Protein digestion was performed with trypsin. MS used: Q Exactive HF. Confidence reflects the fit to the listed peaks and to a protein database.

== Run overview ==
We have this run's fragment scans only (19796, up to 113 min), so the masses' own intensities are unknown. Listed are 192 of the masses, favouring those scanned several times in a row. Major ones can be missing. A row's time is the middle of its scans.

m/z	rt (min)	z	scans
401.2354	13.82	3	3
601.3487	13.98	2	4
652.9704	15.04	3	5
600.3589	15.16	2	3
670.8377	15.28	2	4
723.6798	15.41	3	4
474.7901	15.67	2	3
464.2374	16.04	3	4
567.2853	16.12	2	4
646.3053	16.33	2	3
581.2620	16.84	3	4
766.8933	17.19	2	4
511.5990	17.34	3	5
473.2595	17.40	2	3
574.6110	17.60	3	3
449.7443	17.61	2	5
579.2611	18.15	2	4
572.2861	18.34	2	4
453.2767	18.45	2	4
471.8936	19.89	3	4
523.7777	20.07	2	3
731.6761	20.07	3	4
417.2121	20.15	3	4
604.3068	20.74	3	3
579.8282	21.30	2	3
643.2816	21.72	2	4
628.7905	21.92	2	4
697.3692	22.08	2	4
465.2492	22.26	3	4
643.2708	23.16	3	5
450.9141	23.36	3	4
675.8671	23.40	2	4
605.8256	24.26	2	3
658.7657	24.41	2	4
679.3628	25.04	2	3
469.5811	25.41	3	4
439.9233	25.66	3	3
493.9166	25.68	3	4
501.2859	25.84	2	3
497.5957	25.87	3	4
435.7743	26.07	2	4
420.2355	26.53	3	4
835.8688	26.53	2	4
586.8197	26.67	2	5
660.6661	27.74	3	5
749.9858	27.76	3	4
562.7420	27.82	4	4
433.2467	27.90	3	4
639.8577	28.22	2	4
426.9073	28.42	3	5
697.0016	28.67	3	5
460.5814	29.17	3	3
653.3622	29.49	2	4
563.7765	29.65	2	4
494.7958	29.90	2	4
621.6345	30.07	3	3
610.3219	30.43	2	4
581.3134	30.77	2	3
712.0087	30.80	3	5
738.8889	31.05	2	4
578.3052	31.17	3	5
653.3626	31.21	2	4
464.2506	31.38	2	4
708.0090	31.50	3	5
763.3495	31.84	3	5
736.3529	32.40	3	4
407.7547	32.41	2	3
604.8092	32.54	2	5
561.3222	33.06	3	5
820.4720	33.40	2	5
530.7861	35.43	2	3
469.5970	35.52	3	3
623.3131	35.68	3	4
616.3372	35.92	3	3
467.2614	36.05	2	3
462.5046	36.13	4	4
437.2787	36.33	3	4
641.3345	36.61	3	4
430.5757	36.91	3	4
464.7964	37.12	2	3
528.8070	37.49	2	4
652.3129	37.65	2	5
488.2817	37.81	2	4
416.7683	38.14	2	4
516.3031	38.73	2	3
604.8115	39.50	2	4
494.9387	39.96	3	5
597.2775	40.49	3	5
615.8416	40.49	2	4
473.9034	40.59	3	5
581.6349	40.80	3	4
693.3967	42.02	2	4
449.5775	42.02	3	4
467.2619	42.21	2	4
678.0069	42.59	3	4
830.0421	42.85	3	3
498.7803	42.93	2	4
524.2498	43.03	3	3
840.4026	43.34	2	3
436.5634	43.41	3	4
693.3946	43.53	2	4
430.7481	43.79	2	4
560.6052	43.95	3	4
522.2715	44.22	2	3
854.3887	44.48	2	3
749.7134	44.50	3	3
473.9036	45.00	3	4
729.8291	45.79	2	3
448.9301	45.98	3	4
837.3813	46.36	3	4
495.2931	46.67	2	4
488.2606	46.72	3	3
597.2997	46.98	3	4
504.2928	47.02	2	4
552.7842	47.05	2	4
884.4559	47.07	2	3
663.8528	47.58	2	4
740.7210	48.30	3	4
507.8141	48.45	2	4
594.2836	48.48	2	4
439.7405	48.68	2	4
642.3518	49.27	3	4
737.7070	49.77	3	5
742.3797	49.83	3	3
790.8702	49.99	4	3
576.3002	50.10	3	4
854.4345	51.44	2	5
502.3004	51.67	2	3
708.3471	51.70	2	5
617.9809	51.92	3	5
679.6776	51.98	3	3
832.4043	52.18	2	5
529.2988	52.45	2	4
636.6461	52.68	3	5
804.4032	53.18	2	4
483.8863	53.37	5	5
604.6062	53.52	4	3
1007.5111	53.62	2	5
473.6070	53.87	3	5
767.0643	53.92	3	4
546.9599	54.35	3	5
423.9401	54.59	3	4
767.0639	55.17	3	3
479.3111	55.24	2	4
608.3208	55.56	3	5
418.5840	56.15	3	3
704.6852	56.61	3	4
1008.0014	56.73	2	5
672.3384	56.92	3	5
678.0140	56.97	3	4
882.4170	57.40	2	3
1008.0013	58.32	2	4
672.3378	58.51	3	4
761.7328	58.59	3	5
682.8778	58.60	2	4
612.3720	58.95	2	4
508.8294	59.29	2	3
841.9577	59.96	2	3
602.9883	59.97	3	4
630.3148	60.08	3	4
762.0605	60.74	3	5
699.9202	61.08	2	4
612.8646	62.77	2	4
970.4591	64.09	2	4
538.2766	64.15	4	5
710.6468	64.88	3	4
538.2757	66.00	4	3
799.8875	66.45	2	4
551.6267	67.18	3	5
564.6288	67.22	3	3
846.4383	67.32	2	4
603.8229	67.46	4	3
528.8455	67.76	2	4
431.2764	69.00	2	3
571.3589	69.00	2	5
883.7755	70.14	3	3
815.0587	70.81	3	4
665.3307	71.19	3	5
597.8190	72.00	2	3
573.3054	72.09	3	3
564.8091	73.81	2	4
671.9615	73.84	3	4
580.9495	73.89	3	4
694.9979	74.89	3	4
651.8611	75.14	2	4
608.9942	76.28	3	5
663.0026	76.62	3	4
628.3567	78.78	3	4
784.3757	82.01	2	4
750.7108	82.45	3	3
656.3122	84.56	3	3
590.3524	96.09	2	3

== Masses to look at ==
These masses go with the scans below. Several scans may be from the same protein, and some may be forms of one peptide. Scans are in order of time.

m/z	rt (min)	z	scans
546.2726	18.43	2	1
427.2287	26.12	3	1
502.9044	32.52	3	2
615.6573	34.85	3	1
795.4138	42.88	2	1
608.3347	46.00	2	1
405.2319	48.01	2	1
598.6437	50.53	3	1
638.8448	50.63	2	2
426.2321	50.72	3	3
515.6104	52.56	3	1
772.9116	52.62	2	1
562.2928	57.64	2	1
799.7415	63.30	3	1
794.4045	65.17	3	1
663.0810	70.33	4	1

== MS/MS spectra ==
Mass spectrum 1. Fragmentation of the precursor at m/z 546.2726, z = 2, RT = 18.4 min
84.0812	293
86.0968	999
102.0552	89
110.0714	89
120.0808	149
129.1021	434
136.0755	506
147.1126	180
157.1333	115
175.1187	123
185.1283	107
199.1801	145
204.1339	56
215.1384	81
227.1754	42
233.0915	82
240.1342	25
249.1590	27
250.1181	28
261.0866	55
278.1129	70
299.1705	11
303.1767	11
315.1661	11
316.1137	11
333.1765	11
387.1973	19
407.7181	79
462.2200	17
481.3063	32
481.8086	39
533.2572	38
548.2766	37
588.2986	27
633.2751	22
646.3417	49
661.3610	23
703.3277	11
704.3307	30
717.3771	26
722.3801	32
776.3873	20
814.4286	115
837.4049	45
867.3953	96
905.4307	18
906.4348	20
Peak assignments: 84.0812 [immonium K-NH3]; 86.0968 [immonium L/I]; 102.0552 [immonium E]; 129.1021 [y1-H2O]; 136.0755 [immonium Y]; 147.1126 [y1]; 157.1333 [int(AL-CO)]; 185.1283 [int(AL)]; 204.1339 [y2]; 250.1181 [a2]; 261.0866 [b2-NH3]; 278.1129 [b2]; 315.1661 [y3-H2O]; 316.1137 [int(EEG)]; 333.1765 [y3]; 407.7181 [y8^2+]; 462.2200 [y4]; 533.2572 [y5]; 646.3417 [y6]; 717.3771 [y7]; 814.4286 [y8]
Interpretation: YNPALAEEGK
Est. probability: 0.99
Next best: none found

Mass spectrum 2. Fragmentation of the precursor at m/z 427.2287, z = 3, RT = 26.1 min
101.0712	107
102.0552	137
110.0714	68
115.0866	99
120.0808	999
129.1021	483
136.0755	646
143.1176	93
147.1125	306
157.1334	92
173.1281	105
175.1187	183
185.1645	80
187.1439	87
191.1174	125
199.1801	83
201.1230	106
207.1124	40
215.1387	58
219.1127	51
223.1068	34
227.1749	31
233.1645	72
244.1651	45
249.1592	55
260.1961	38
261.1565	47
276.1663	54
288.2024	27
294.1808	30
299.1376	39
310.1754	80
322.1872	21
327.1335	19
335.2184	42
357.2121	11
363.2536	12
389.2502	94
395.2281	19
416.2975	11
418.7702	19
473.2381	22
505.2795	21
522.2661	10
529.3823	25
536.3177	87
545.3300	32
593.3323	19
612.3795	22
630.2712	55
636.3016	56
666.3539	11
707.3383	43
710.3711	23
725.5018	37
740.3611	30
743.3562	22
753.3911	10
Peak assignments: 102.0552 [immonium E]; 120.0808 [immonium F]; 175.1187 [y1]; 276.1663 [y2]; 389.2502 [y3]; 536.3177 [y4]; 630.2712 [b6]; 743.3562 [b7]
Interpretation: KAEDGELFITR picked at isotope +1
Est. probability: 0.85
Next best: none found

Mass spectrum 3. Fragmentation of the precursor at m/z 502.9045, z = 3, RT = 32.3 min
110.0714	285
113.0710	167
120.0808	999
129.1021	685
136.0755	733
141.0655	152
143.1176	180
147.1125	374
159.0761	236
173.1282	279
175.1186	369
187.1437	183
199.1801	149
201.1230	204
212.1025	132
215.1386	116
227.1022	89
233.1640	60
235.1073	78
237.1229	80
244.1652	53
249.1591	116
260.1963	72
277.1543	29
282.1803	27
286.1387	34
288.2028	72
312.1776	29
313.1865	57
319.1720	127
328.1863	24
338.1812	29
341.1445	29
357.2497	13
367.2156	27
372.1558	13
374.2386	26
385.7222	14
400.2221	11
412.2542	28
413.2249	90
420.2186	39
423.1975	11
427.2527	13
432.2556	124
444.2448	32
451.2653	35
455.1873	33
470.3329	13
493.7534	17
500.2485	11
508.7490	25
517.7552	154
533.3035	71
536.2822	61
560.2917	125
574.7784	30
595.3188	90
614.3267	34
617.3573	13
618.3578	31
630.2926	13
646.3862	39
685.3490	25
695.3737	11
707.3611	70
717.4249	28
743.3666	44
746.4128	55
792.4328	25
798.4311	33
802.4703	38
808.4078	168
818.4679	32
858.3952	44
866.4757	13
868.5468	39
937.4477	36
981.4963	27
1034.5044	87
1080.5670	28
Peak assignments: 110.0714 [immonium H]; 120.0808 [immonium F]; 141.0655 [b2-H2O]; 159.0761 [b2]; 175.1186 [y1]; 212.1025 [b3-H2O]; 312.1776 [y2]; 341.1445 [b4-H2O]; 413.2249 [y3]; 455.1873 [b5-H2O]; 508.7490 [y8-H2O^2+]; 517.7552 [y8^2+]; 560.2917 [y4]; 574.7784 [y9^2+]; 630.2926 [y10-H2O^2+]; 707.3611 [y5]; 808.4078 [y6]; 937.4477 [y7]; 1034.5044 [y8]
Interpretation: GTAENPETFFTHR
Est. probability: 0.99
Next best: none found

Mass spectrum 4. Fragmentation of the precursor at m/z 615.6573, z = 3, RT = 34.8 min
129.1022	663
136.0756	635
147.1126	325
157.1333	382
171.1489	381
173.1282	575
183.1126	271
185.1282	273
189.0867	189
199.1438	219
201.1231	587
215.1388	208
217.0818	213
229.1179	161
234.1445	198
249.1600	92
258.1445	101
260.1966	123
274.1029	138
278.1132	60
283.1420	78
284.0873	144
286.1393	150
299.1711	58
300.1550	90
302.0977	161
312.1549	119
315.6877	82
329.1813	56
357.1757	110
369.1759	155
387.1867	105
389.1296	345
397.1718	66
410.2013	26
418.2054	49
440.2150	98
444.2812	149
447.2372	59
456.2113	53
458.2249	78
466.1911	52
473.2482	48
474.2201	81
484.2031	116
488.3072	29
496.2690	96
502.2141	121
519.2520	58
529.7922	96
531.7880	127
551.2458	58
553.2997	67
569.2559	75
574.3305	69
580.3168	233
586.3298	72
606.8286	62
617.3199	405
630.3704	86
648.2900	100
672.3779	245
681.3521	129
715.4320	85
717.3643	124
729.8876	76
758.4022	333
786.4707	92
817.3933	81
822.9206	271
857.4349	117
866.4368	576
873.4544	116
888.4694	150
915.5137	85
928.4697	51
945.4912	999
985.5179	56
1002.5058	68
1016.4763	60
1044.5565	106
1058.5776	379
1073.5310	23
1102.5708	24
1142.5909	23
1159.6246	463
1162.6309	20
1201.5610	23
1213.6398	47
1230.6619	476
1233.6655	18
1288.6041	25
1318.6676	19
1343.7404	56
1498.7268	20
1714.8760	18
Peak assignments: 129.1022 [y1-H2O]; 147.1126 [y1]; 173.1282 [a2]; 183.1126 [b2-H2O]; 201.1231 [b2]; 260.1966 [y2]; 300.1550 [y5-H2O^2+]; 312.1549 [b3-H2O]; 329.1813 [int(SQI)]; 458.2249 [int(LESQ)]; 473.2482 [y8^2+]; 529.7922 [y9^2+]; 617.3199 [y5]; 758.4022 [y13^2+]; 822.9206 [y14^2+]; 857.4349 [y15-H2O^2+]; 866.4368 [y15^2+]; 928.4697 [y8-NH3]; 945.4912 [y8]; 1058.5776 [y9]
Interpretation: ISELESQISQLQNDLK
Est. probability: 0.85
Next best: none found

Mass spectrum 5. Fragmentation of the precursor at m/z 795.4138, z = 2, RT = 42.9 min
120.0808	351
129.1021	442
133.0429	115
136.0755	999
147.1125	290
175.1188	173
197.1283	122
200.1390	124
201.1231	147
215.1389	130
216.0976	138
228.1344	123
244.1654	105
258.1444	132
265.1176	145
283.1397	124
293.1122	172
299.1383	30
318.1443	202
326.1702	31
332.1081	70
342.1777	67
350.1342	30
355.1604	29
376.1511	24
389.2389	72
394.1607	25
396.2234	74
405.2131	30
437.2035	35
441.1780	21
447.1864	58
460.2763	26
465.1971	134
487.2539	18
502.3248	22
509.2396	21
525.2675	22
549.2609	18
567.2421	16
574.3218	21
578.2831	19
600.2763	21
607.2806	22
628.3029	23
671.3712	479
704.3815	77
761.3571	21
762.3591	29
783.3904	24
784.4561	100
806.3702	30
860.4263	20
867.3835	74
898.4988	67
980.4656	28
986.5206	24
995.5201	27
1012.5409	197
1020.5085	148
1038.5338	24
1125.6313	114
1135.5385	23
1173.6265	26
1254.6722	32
Peak assignments: 129.1021 [y1-H2O]; 136.0755 [immonium Y]; 147.1125 [y1]; 200.1390 [int(IN-CO)]; 228.1344 [int(IN)]; 258.1444 [y2-H2O]; 265.1176 [int(TY)]; 283.1397 [int(PNA)]; 293.1122 [int(YE)]; 318.1443 [b3-H2O]; 342.1777 [int(INN)]; 376.1511 [int(TYE-H2O)]; 389.2389 [y3]; 394.1607 [int(TYE)]; 396.2234 [int(LPNA)]; 437.2035 [a4]; 447.1864 [b4-H2O]; 460.2763 [y4]; 465.1971 [b4]; 525.2675 [int(PNAIE)]; 574.3218 [y5]; 578.2831 [b5]; 671.3712 [y6]; 784.4561 [y7]; 806.3702 [b7]; 898.4988 [y8]; 995.5201 [y9-NH3]; 1012.5409 [y9]; 1125.6313 [y10]; 1254.6722 [y11]
Interpretation: ATYEINNLPNAIEK
Est. probability: 0.99
Next best: none found

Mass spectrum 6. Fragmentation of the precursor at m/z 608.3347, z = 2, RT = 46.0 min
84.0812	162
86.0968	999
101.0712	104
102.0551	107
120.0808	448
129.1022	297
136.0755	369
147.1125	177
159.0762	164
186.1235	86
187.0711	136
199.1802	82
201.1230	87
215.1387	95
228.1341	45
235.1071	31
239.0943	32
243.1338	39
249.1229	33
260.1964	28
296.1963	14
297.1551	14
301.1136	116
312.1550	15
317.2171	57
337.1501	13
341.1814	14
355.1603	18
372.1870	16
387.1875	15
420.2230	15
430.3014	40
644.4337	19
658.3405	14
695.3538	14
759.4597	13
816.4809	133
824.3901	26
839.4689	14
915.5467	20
Peak assignments: 84.0812 [immonium K-NH3]; 86.0968 [immonium L/I]; 129.1022 [y1-H2O]; 147.1125 [y1]; 159.0762 [a2]; 187.0711 [b2]; 215.1387 [int(TI)]; 260.1964 [y2]; 301.1136 [b3]; 317.2171 [y3]; 387.1875 [int(GDTI)]; 430.3014 [y4]; 644.4337 [y6]; 759.4597 [y7]; 816.4809 [y8]; 915.5467 [y9]
Interpretation: DANVGDTIIGIK
Est. probability: 0.99
Next best: none found

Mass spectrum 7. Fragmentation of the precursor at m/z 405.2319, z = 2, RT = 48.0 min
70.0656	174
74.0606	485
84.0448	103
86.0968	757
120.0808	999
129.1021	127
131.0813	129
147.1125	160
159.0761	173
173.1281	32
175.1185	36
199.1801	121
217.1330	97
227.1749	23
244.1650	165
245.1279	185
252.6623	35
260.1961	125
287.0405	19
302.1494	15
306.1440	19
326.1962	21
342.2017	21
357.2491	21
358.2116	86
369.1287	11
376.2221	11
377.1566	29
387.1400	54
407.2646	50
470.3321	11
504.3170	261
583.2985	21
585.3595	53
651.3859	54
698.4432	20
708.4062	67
Peak assignments: 70.0656 [immonium P]; 74.0606 [a1]; 86.0968 [immonium L/I]; 120.0808 [immonium F]; 129.1021 [y1-H2O]; 131.0813 [a2]; 147.1125 [y1]; 159.0761 [b2]; 217.1330 [int(FP-CO)]; 245.1279 [int(FP)]; 252.6623 [y4^2+]; 260.1961 [y2]; 302.1494 [int(GFP)]; 306.1440 [b3]; 326.1962 [y5^2+]; 358.2116 [int(PFL)]; 407.2646 [y3]; 504.3170 [y4]; 651.3859 [y5]; 708.4062 [y6]
Interpretation: TGFPFLK
Est. probability: 0.99
Next best: none found

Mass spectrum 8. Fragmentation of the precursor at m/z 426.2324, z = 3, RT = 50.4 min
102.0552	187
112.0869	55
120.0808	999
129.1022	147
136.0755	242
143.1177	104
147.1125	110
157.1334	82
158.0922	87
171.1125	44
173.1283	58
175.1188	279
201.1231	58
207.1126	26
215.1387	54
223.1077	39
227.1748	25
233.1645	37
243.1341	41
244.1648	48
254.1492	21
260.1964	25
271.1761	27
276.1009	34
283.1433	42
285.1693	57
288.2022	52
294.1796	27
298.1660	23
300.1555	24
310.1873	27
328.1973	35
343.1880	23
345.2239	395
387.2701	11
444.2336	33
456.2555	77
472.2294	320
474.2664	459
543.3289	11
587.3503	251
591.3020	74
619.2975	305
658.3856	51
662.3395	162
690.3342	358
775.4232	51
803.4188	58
Peak assignments: 102.0552 [immonium E]; 112.0869 [immonium R-NH3]; 120.0808 [immonium F]; 143.1177 [int(GL-CO)]; 158.0922 [y1-NH3]; 171.1125 [int(GL)]; 175.1188 [y1]; 215.1387 [int(LE-CO)]; 243.1341 [int(LE)]; 271.1761 [y2-NH3]; 288.2022 [y2]; 294.1796 [y5^2+]; 300.1555 [int(LEG)]; 328.1973 [y3-NH3]; 343.1880 [b2]; 345.2239 [y3]; 444.2336 [a3]; 456.2555 [y4-H2O]; 472.2294 [b3]; 474.2664 [y4]; 587.3503 [y5]; 591.3020 [a4]; 619.2975 [b4]; 658.3856 [y6]; 662.3395 [a5]; 690.3342 [b5]; 775.4232 [a6]; 803.4188 [b6]
Interpretation: RWEFALEGLR
Est. probability: 0.99
Next best: none found

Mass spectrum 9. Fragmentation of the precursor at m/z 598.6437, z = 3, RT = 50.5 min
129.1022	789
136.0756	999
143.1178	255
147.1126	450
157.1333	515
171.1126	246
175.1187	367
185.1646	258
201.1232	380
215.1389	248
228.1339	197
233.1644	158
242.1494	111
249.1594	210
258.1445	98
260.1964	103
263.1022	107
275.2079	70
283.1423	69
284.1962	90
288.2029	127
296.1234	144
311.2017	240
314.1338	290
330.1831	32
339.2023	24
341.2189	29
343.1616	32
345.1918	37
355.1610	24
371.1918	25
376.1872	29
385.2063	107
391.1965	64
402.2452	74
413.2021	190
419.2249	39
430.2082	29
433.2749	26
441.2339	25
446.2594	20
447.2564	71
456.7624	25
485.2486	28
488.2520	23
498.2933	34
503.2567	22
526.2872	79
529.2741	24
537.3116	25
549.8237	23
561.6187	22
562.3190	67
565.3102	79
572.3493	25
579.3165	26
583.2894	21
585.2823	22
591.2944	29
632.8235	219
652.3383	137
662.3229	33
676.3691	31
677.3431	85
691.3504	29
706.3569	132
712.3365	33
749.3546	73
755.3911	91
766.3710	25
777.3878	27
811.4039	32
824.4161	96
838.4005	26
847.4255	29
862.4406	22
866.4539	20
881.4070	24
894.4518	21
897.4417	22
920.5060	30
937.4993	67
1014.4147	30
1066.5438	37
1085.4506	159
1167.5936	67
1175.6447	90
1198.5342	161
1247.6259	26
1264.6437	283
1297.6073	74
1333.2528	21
Peak assignments: 129.1022 [a2]; 147.1126 [y1]; 228.1339 [b3]; 275.2079 [y2]; 283.1423 [int(GAGP)]; 376.1872 [int(LFD)]; 433.2749 [y4]; 441.2339 [int(PTEL)]; 529.2741 [b6]; 562.3190 [y5]; 632.8235 [y11^2+]; 677.3431 [y6]; 706.3569 [y12^2+]; 824.4161 [y7]; 838.4005 [b9-H2O]; 847.4255 [y16^2+]; 937.4993 [y8]; 1066.5438 [y9]; 1167.5936 [y10]; 1247.6259 [y11-NH3]; 1264.6437 [y11]
Interpretation: VGAGPFPTELFDETGKK picked at isotope +1
Est. probability: 0.99
Next best: none found

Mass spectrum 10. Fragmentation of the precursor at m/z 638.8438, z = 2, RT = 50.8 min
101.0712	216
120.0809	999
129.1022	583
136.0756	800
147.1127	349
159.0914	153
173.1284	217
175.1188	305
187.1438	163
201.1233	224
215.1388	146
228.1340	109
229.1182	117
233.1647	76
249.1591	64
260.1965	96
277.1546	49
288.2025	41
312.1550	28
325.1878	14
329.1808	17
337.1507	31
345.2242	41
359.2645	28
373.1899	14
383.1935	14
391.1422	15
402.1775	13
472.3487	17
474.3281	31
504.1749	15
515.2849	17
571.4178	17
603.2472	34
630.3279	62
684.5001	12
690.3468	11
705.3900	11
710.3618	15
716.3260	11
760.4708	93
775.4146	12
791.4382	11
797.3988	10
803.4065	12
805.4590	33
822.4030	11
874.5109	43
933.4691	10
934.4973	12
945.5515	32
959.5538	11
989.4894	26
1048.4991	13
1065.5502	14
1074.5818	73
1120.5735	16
The same neutral mass as scan 8, in a different charge state and at about the same time. Recurring here: that scan's b5, b6, y1, y2 and y3.
Peak assignments: 120.0809 [immonium F]; 159.0914 [immonium W]; 175.1188 [y1]; 288.2025 [y2]; 345.2242 [y3]; 630.3279 [p-NH3^2+]; 690.3468 [b5]; 803.4065 [b6]; 805.4590 [y7]; 934.4973 [y8]; 989.4894 [b8]; 1120.5735 [y9]
Interpretation: RWEFALEGLR
Est. probability: 0.99
Next best: none found

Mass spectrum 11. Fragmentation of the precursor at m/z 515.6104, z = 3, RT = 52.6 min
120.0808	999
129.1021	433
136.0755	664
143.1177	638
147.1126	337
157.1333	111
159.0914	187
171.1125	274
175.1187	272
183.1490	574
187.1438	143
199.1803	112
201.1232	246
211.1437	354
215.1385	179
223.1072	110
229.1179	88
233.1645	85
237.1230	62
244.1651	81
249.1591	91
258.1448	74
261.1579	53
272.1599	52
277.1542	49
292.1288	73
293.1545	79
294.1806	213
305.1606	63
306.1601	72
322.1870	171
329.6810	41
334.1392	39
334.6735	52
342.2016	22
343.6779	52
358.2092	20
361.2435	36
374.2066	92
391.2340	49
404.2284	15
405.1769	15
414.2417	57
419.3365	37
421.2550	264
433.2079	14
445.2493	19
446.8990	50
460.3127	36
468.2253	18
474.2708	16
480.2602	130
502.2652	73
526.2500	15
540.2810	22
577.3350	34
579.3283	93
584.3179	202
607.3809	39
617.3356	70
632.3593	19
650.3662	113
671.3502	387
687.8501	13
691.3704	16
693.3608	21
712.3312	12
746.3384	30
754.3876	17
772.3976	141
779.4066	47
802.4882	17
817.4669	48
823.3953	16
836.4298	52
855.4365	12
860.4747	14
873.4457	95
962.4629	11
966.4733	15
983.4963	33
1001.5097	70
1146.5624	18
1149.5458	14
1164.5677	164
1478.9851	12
Peak assignments: 120.0808 [immonium F]; 136.0755 [immonium Y]; 143.1177 [a2]; 171.1125 [b2]; 175.1187 [y1]; 183.1490 [int(PI-CO)]; 211.1437 [int(PI)]; 249.1591 [int(IY-CO)]; 277.1542 [int(IY)]; 292.1288 [int(YQ)]; 305.1606 [y2-NH3]; 322.1870 [y2]; 374.2066 [int(PIY)]; 404.2284 [y3-NH3]; 421.2550 [y3]; 502.2652 [int(PIYQ)]; 584.3179 [y4]; 671.3502 [y5]; 687.8501 [y11^2+]; 754.3876 [y6-H2O]; 772.3976 [y6]; 855.4365 [y7-H2O]; 873.4457 [y7]; 983.4963 [y8-H2O]; 1001.5097 [y8]; 1146.5624 [y9-H2O]; 1164.5677 [y9]
Interpretation: AVPIYQTTSYVFR
Est. probability: 0.99
Next best: none found

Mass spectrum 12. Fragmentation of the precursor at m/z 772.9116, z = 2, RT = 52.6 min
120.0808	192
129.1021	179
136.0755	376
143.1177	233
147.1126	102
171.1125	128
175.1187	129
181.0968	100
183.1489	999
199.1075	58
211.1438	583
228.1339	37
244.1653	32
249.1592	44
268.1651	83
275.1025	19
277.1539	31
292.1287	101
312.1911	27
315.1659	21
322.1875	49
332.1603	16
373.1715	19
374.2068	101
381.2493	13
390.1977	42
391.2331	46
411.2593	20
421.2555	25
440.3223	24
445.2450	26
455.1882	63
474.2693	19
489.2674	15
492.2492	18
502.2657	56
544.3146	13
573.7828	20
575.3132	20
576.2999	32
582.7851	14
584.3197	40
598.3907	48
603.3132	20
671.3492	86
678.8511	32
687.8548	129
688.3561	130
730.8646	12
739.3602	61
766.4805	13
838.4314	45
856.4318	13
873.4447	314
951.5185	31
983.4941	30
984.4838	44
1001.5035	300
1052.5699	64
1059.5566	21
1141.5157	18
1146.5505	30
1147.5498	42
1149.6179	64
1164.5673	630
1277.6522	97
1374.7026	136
The same neutral mass as scan 11, at another charge and at about the same time. Shared peaks include that scan's y2, y3, y4, y5, y7, y8, y9 and y11^2+.
Peak assignments: 120.0808 [immonium F]; 136.0755 [immonium Y]; 143.1177 [a2]; 171.1125 [b2]; 175.1187 [y1]; 183.1489 [int(PI-CO)]; 211.1438 [int(PI)]; 249.1592 [int(IY-CO)]; 268.1651 [b3]; 277.1539 [int(IY)]; 292.1287 [int(YQ)]; 322.1875 [y2]; 374.2068 [int(PIY)]; 381.2493 [b4]; 421.2555 [y3]; 492.2492 [y8-H2O^2+]; 502.2657 [int(PIYQ)]; 544.3146 [b5]; 573.7828 [y9-H2O^2+]; 582.7851 [y9^2+]; 584.3197 [y4]; 603.3132 [int(PIYQT)]; 671.3492 [y5]; 678.8511 [y11-H2O^2+]; 687.8548 [y11^2+]; 688.3561 [y11^2+ isotope]; 873.4447 [y7]; 983.4941 [y8-H2O]; 984.4838 [y8-NH3]; 1001.5035 [y8]; 1146.5505 [y9-H2O]; 1147.5498 [y9-NH3]; 1164.5673 [y9]; 1277.6522 [y10]; 1374.7026 [y11]
Interpretation: AVPIYQTTSYVFR
Est. probability: 0.99
Next best: none found

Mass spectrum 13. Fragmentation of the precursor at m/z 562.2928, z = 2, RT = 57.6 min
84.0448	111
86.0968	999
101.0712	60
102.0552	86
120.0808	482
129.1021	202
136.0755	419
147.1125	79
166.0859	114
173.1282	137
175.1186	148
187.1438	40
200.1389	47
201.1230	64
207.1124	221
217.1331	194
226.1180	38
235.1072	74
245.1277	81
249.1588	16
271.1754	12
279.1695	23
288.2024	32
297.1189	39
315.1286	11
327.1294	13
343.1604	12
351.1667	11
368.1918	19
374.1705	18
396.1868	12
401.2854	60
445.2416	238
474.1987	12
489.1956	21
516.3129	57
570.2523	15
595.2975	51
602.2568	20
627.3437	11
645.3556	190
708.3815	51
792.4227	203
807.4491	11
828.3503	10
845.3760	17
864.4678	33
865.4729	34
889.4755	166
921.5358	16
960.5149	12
Peak assignments: 84.0448 [immonium E-H2O]; 86.0968 [immonium L/I]; 102.0552 [immonium E]; 120.0808 [immonium F]; 136.0755 [immonium Y]; 175.1186 [y1]; 207.1124 [a2]; 217.1331 [int(PF-CO)]; 235.1072 [b2]; 245.1277 [int(PF)]; 271.1754 [y2-NH3]; 288.2024 [y2]; 374.1705 [int(PFE)]; 401.2854 [y3]; 445.2416 [y7^2+]; 489.1956 [int(PFED)]; 516.3129 [y4]; 627.3437 [y5-H2O]; 645.3556 [y5]; 792.4227 [y6]; 889.4755 [y7]; 960.5149 [y8]
Interpretation: YAPFEDILR
Est. probability: 0.99
Next best: none found

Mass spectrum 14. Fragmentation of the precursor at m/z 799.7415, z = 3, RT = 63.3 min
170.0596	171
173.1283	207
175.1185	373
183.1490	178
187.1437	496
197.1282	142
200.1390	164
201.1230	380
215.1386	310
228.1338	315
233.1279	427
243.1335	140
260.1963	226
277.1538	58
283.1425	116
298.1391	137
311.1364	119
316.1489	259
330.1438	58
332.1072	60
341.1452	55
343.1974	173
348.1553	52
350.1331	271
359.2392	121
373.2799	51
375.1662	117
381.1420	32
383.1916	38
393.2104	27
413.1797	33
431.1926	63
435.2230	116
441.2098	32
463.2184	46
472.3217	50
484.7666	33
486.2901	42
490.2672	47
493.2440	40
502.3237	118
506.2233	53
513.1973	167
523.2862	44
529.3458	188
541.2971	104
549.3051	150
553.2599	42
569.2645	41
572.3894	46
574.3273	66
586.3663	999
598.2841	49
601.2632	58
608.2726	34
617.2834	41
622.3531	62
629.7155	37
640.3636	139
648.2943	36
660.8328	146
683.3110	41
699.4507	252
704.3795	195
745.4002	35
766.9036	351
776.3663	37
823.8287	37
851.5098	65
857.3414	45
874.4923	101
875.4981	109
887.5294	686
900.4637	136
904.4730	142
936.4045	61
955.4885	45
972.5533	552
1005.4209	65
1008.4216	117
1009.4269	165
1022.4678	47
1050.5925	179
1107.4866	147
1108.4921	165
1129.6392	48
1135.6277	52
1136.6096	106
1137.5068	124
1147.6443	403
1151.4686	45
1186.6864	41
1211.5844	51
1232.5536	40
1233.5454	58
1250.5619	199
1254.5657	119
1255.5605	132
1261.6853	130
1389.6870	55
Peak assignments: 175.1185 [y1]; 228.1338 [int(LGG)]; 330.1438 [int(PYS-H2O)]; 348.1553 [int(PYS)]; 350.1331 [int(YGE)]; 359.2392 [y3]; 375.1662 [int(NPY)]; 472.3217 [y4]; 506.2233 [b5]; 529.3458 [y5]; 574.3273 [y11^2+]; 586.3663 [y6]; 699.4507 [y7]; 887.5294 [y9]; 936.4045 [b9]; 1005.4209 [b10-H2O]; 1050.5925 [y10]; 1129.6392 [y11-H2O]; 1147.6443 [y11]; 1232.5536 [b12-H2O]; 1233.5454 [b12-NH3]; 1250.5619 [b12]; 1261.6853 [y12]
Interpretation: VGYGETSNQSINPYSTLGGLAIR
Est. probability: 0.99
Next best: none found

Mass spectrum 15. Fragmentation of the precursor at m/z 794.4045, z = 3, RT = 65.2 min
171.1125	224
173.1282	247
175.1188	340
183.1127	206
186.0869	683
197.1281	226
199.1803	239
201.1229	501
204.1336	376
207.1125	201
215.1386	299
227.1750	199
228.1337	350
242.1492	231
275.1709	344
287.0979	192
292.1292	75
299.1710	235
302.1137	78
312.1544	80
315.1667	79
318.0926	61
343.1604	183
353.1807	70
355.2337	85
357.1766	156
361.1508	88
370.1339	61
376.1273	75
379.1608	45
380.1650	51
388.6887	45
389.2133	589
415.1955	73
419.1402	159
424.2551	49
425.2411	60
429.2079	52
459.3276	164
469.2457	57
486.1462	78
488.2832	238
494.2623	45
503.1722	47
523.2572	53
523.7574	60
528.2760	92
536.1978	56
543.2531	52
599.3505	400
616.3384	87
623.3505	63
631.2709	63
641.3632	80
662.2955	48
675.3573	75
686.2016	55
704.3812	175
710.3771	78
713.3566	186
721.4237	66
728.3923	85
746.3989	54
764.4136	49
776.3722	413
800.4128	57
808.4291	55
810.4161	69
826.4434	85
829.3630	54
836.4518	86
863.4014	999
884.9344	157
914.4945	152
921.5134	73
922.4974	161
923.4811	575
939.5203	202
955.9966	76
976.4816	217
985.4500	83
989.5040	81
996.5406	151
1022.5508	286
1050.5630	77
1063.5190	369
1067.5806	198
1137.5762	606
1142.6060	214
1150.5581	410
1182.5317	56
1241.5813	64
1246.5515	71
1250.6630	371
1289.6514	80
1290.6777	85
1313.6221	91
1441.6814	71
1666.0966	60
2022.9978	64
Peak assignments: 186.0869 [b2]; 204.1336 [y2]; 242.1492 [int(LGA)]; 275.1709 [y3]; 292.1292 [int(GAY)]; 355.2337 [int(QLL)]; 361.1508 [int(LSC(cam))]; 376.1273 [int(SC(cam)Q)]; 379.1608 [int(GAYS)]; 388.6887 [y7^2+]; 389.2133 [y4]; 415.1955 [int(QTGQ)]; 488.2832 [y5]; 523.2572 [y10-H2O^2+]; 523.7574 [y10-NH3^2+]; 616.3384 [y6]; 713.3566 [b7]; 776.3722 [y7]; 808.4291 [b8-H2O]; 826.4434 [b8]; 863.4014 [y8]; 921.5134 [b9-H2O]; 922.4974 [b9-NH3]; 939.5203 [b9]; 976.4816 [y9]; 996.5406 [b10]; 1050.5630 [b11-NH3]; 1063.5190 [y10]; 1067.5806 [b11]; 1150.5581 [y11]; 1313.6221 [y12]; 1441.6814 [y14]
Interpretation: GQTGQQLLLGAYSSLSC(cam)QVNAGK picked at isotope +1
Est. probability: 0.99
Next best: none found

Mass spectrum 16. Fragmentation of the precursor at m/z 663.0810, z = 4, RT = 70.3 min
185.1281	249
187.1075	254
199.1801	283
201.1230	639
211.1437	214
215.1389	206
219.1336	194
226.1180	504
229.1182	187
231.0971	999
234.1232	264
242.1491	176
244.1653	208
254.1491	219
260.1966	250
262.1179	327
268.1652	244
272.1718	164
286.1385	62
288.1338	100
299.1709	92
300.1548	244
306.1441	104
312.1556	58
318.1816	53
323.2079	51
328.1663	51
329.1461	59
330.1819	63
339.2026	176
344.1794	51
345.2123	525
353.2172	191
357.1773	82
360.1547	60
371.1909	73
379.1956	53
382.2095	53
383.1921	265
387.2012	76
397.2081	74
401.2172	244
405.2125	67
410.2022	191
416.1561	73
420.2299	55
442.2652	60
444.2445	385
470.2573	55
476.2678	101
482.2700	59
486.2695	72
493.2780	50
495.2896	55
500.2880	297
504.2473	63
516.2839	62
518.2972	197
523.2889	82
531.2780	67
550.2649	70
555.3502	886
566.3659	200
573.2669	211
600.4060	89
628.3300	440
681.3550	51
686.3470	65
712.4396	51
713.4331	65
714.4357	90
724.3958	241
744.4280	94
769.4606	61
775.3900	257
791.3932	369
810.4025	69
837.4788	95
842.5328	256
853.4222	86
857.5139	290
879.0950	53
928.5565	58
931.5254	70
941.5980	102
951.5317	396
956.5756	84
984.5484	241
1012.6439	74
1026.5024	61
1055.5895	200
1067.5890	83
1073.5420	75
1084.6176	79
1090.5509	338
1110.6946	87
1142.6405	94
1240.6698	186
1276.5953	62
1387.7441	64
Peak assignments: 244.1653 [a3]; 254.1491 [b3-H2O]; 345.2123 [y3]; 383.1921 [b4-H2O]; 482.2700 [y4]; 724.3958 [y6]; 837.4788 [y7]; 853.4222 [y15^2+]; 984.5484 [y8]; 1055.5895 [y9]; 1240.6698 [y11]; 1387.7441 [y12]
Interpretation: GITEPTPTFSAC(cam)FGQAFLELHPTK
Est. probability: 0.90
Next best: none found

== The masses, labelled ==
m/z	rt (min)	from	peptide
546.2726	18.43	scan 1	YNPALAEEGK
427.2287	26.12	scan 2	KAEDGELFITR picked at isotope +1
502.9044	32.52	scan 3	GTAENPETFFTHR
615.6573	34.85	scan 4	ISELESQISQLQNDLK
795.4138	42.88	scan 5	ATYEINNLPNAIEK
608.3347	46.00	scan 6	DANVGDTIIGIK
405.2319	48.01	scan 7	TGFPFLK
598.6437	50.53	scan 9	VGAGPFPTELFDETGKK picked at isotope +1
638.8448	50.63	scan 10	RWEFALEGLR
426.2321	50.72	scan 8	RWEFALEGLR
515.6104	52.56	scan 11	AVPIYQTTSYVFR
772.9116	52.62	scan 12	AVPIYQTTSYVFR
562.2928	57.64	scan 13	YAPFEDILR
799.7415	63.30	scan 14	VGYGETSNQSINPYSTLGGLAIR
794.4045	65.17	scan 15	GQTGQQLLLGAYSSLSC(cam)QVNAGK picked at isotope +1
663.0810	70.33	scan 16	GITEPTPTFSAC(cam)FGQAFLELHPTK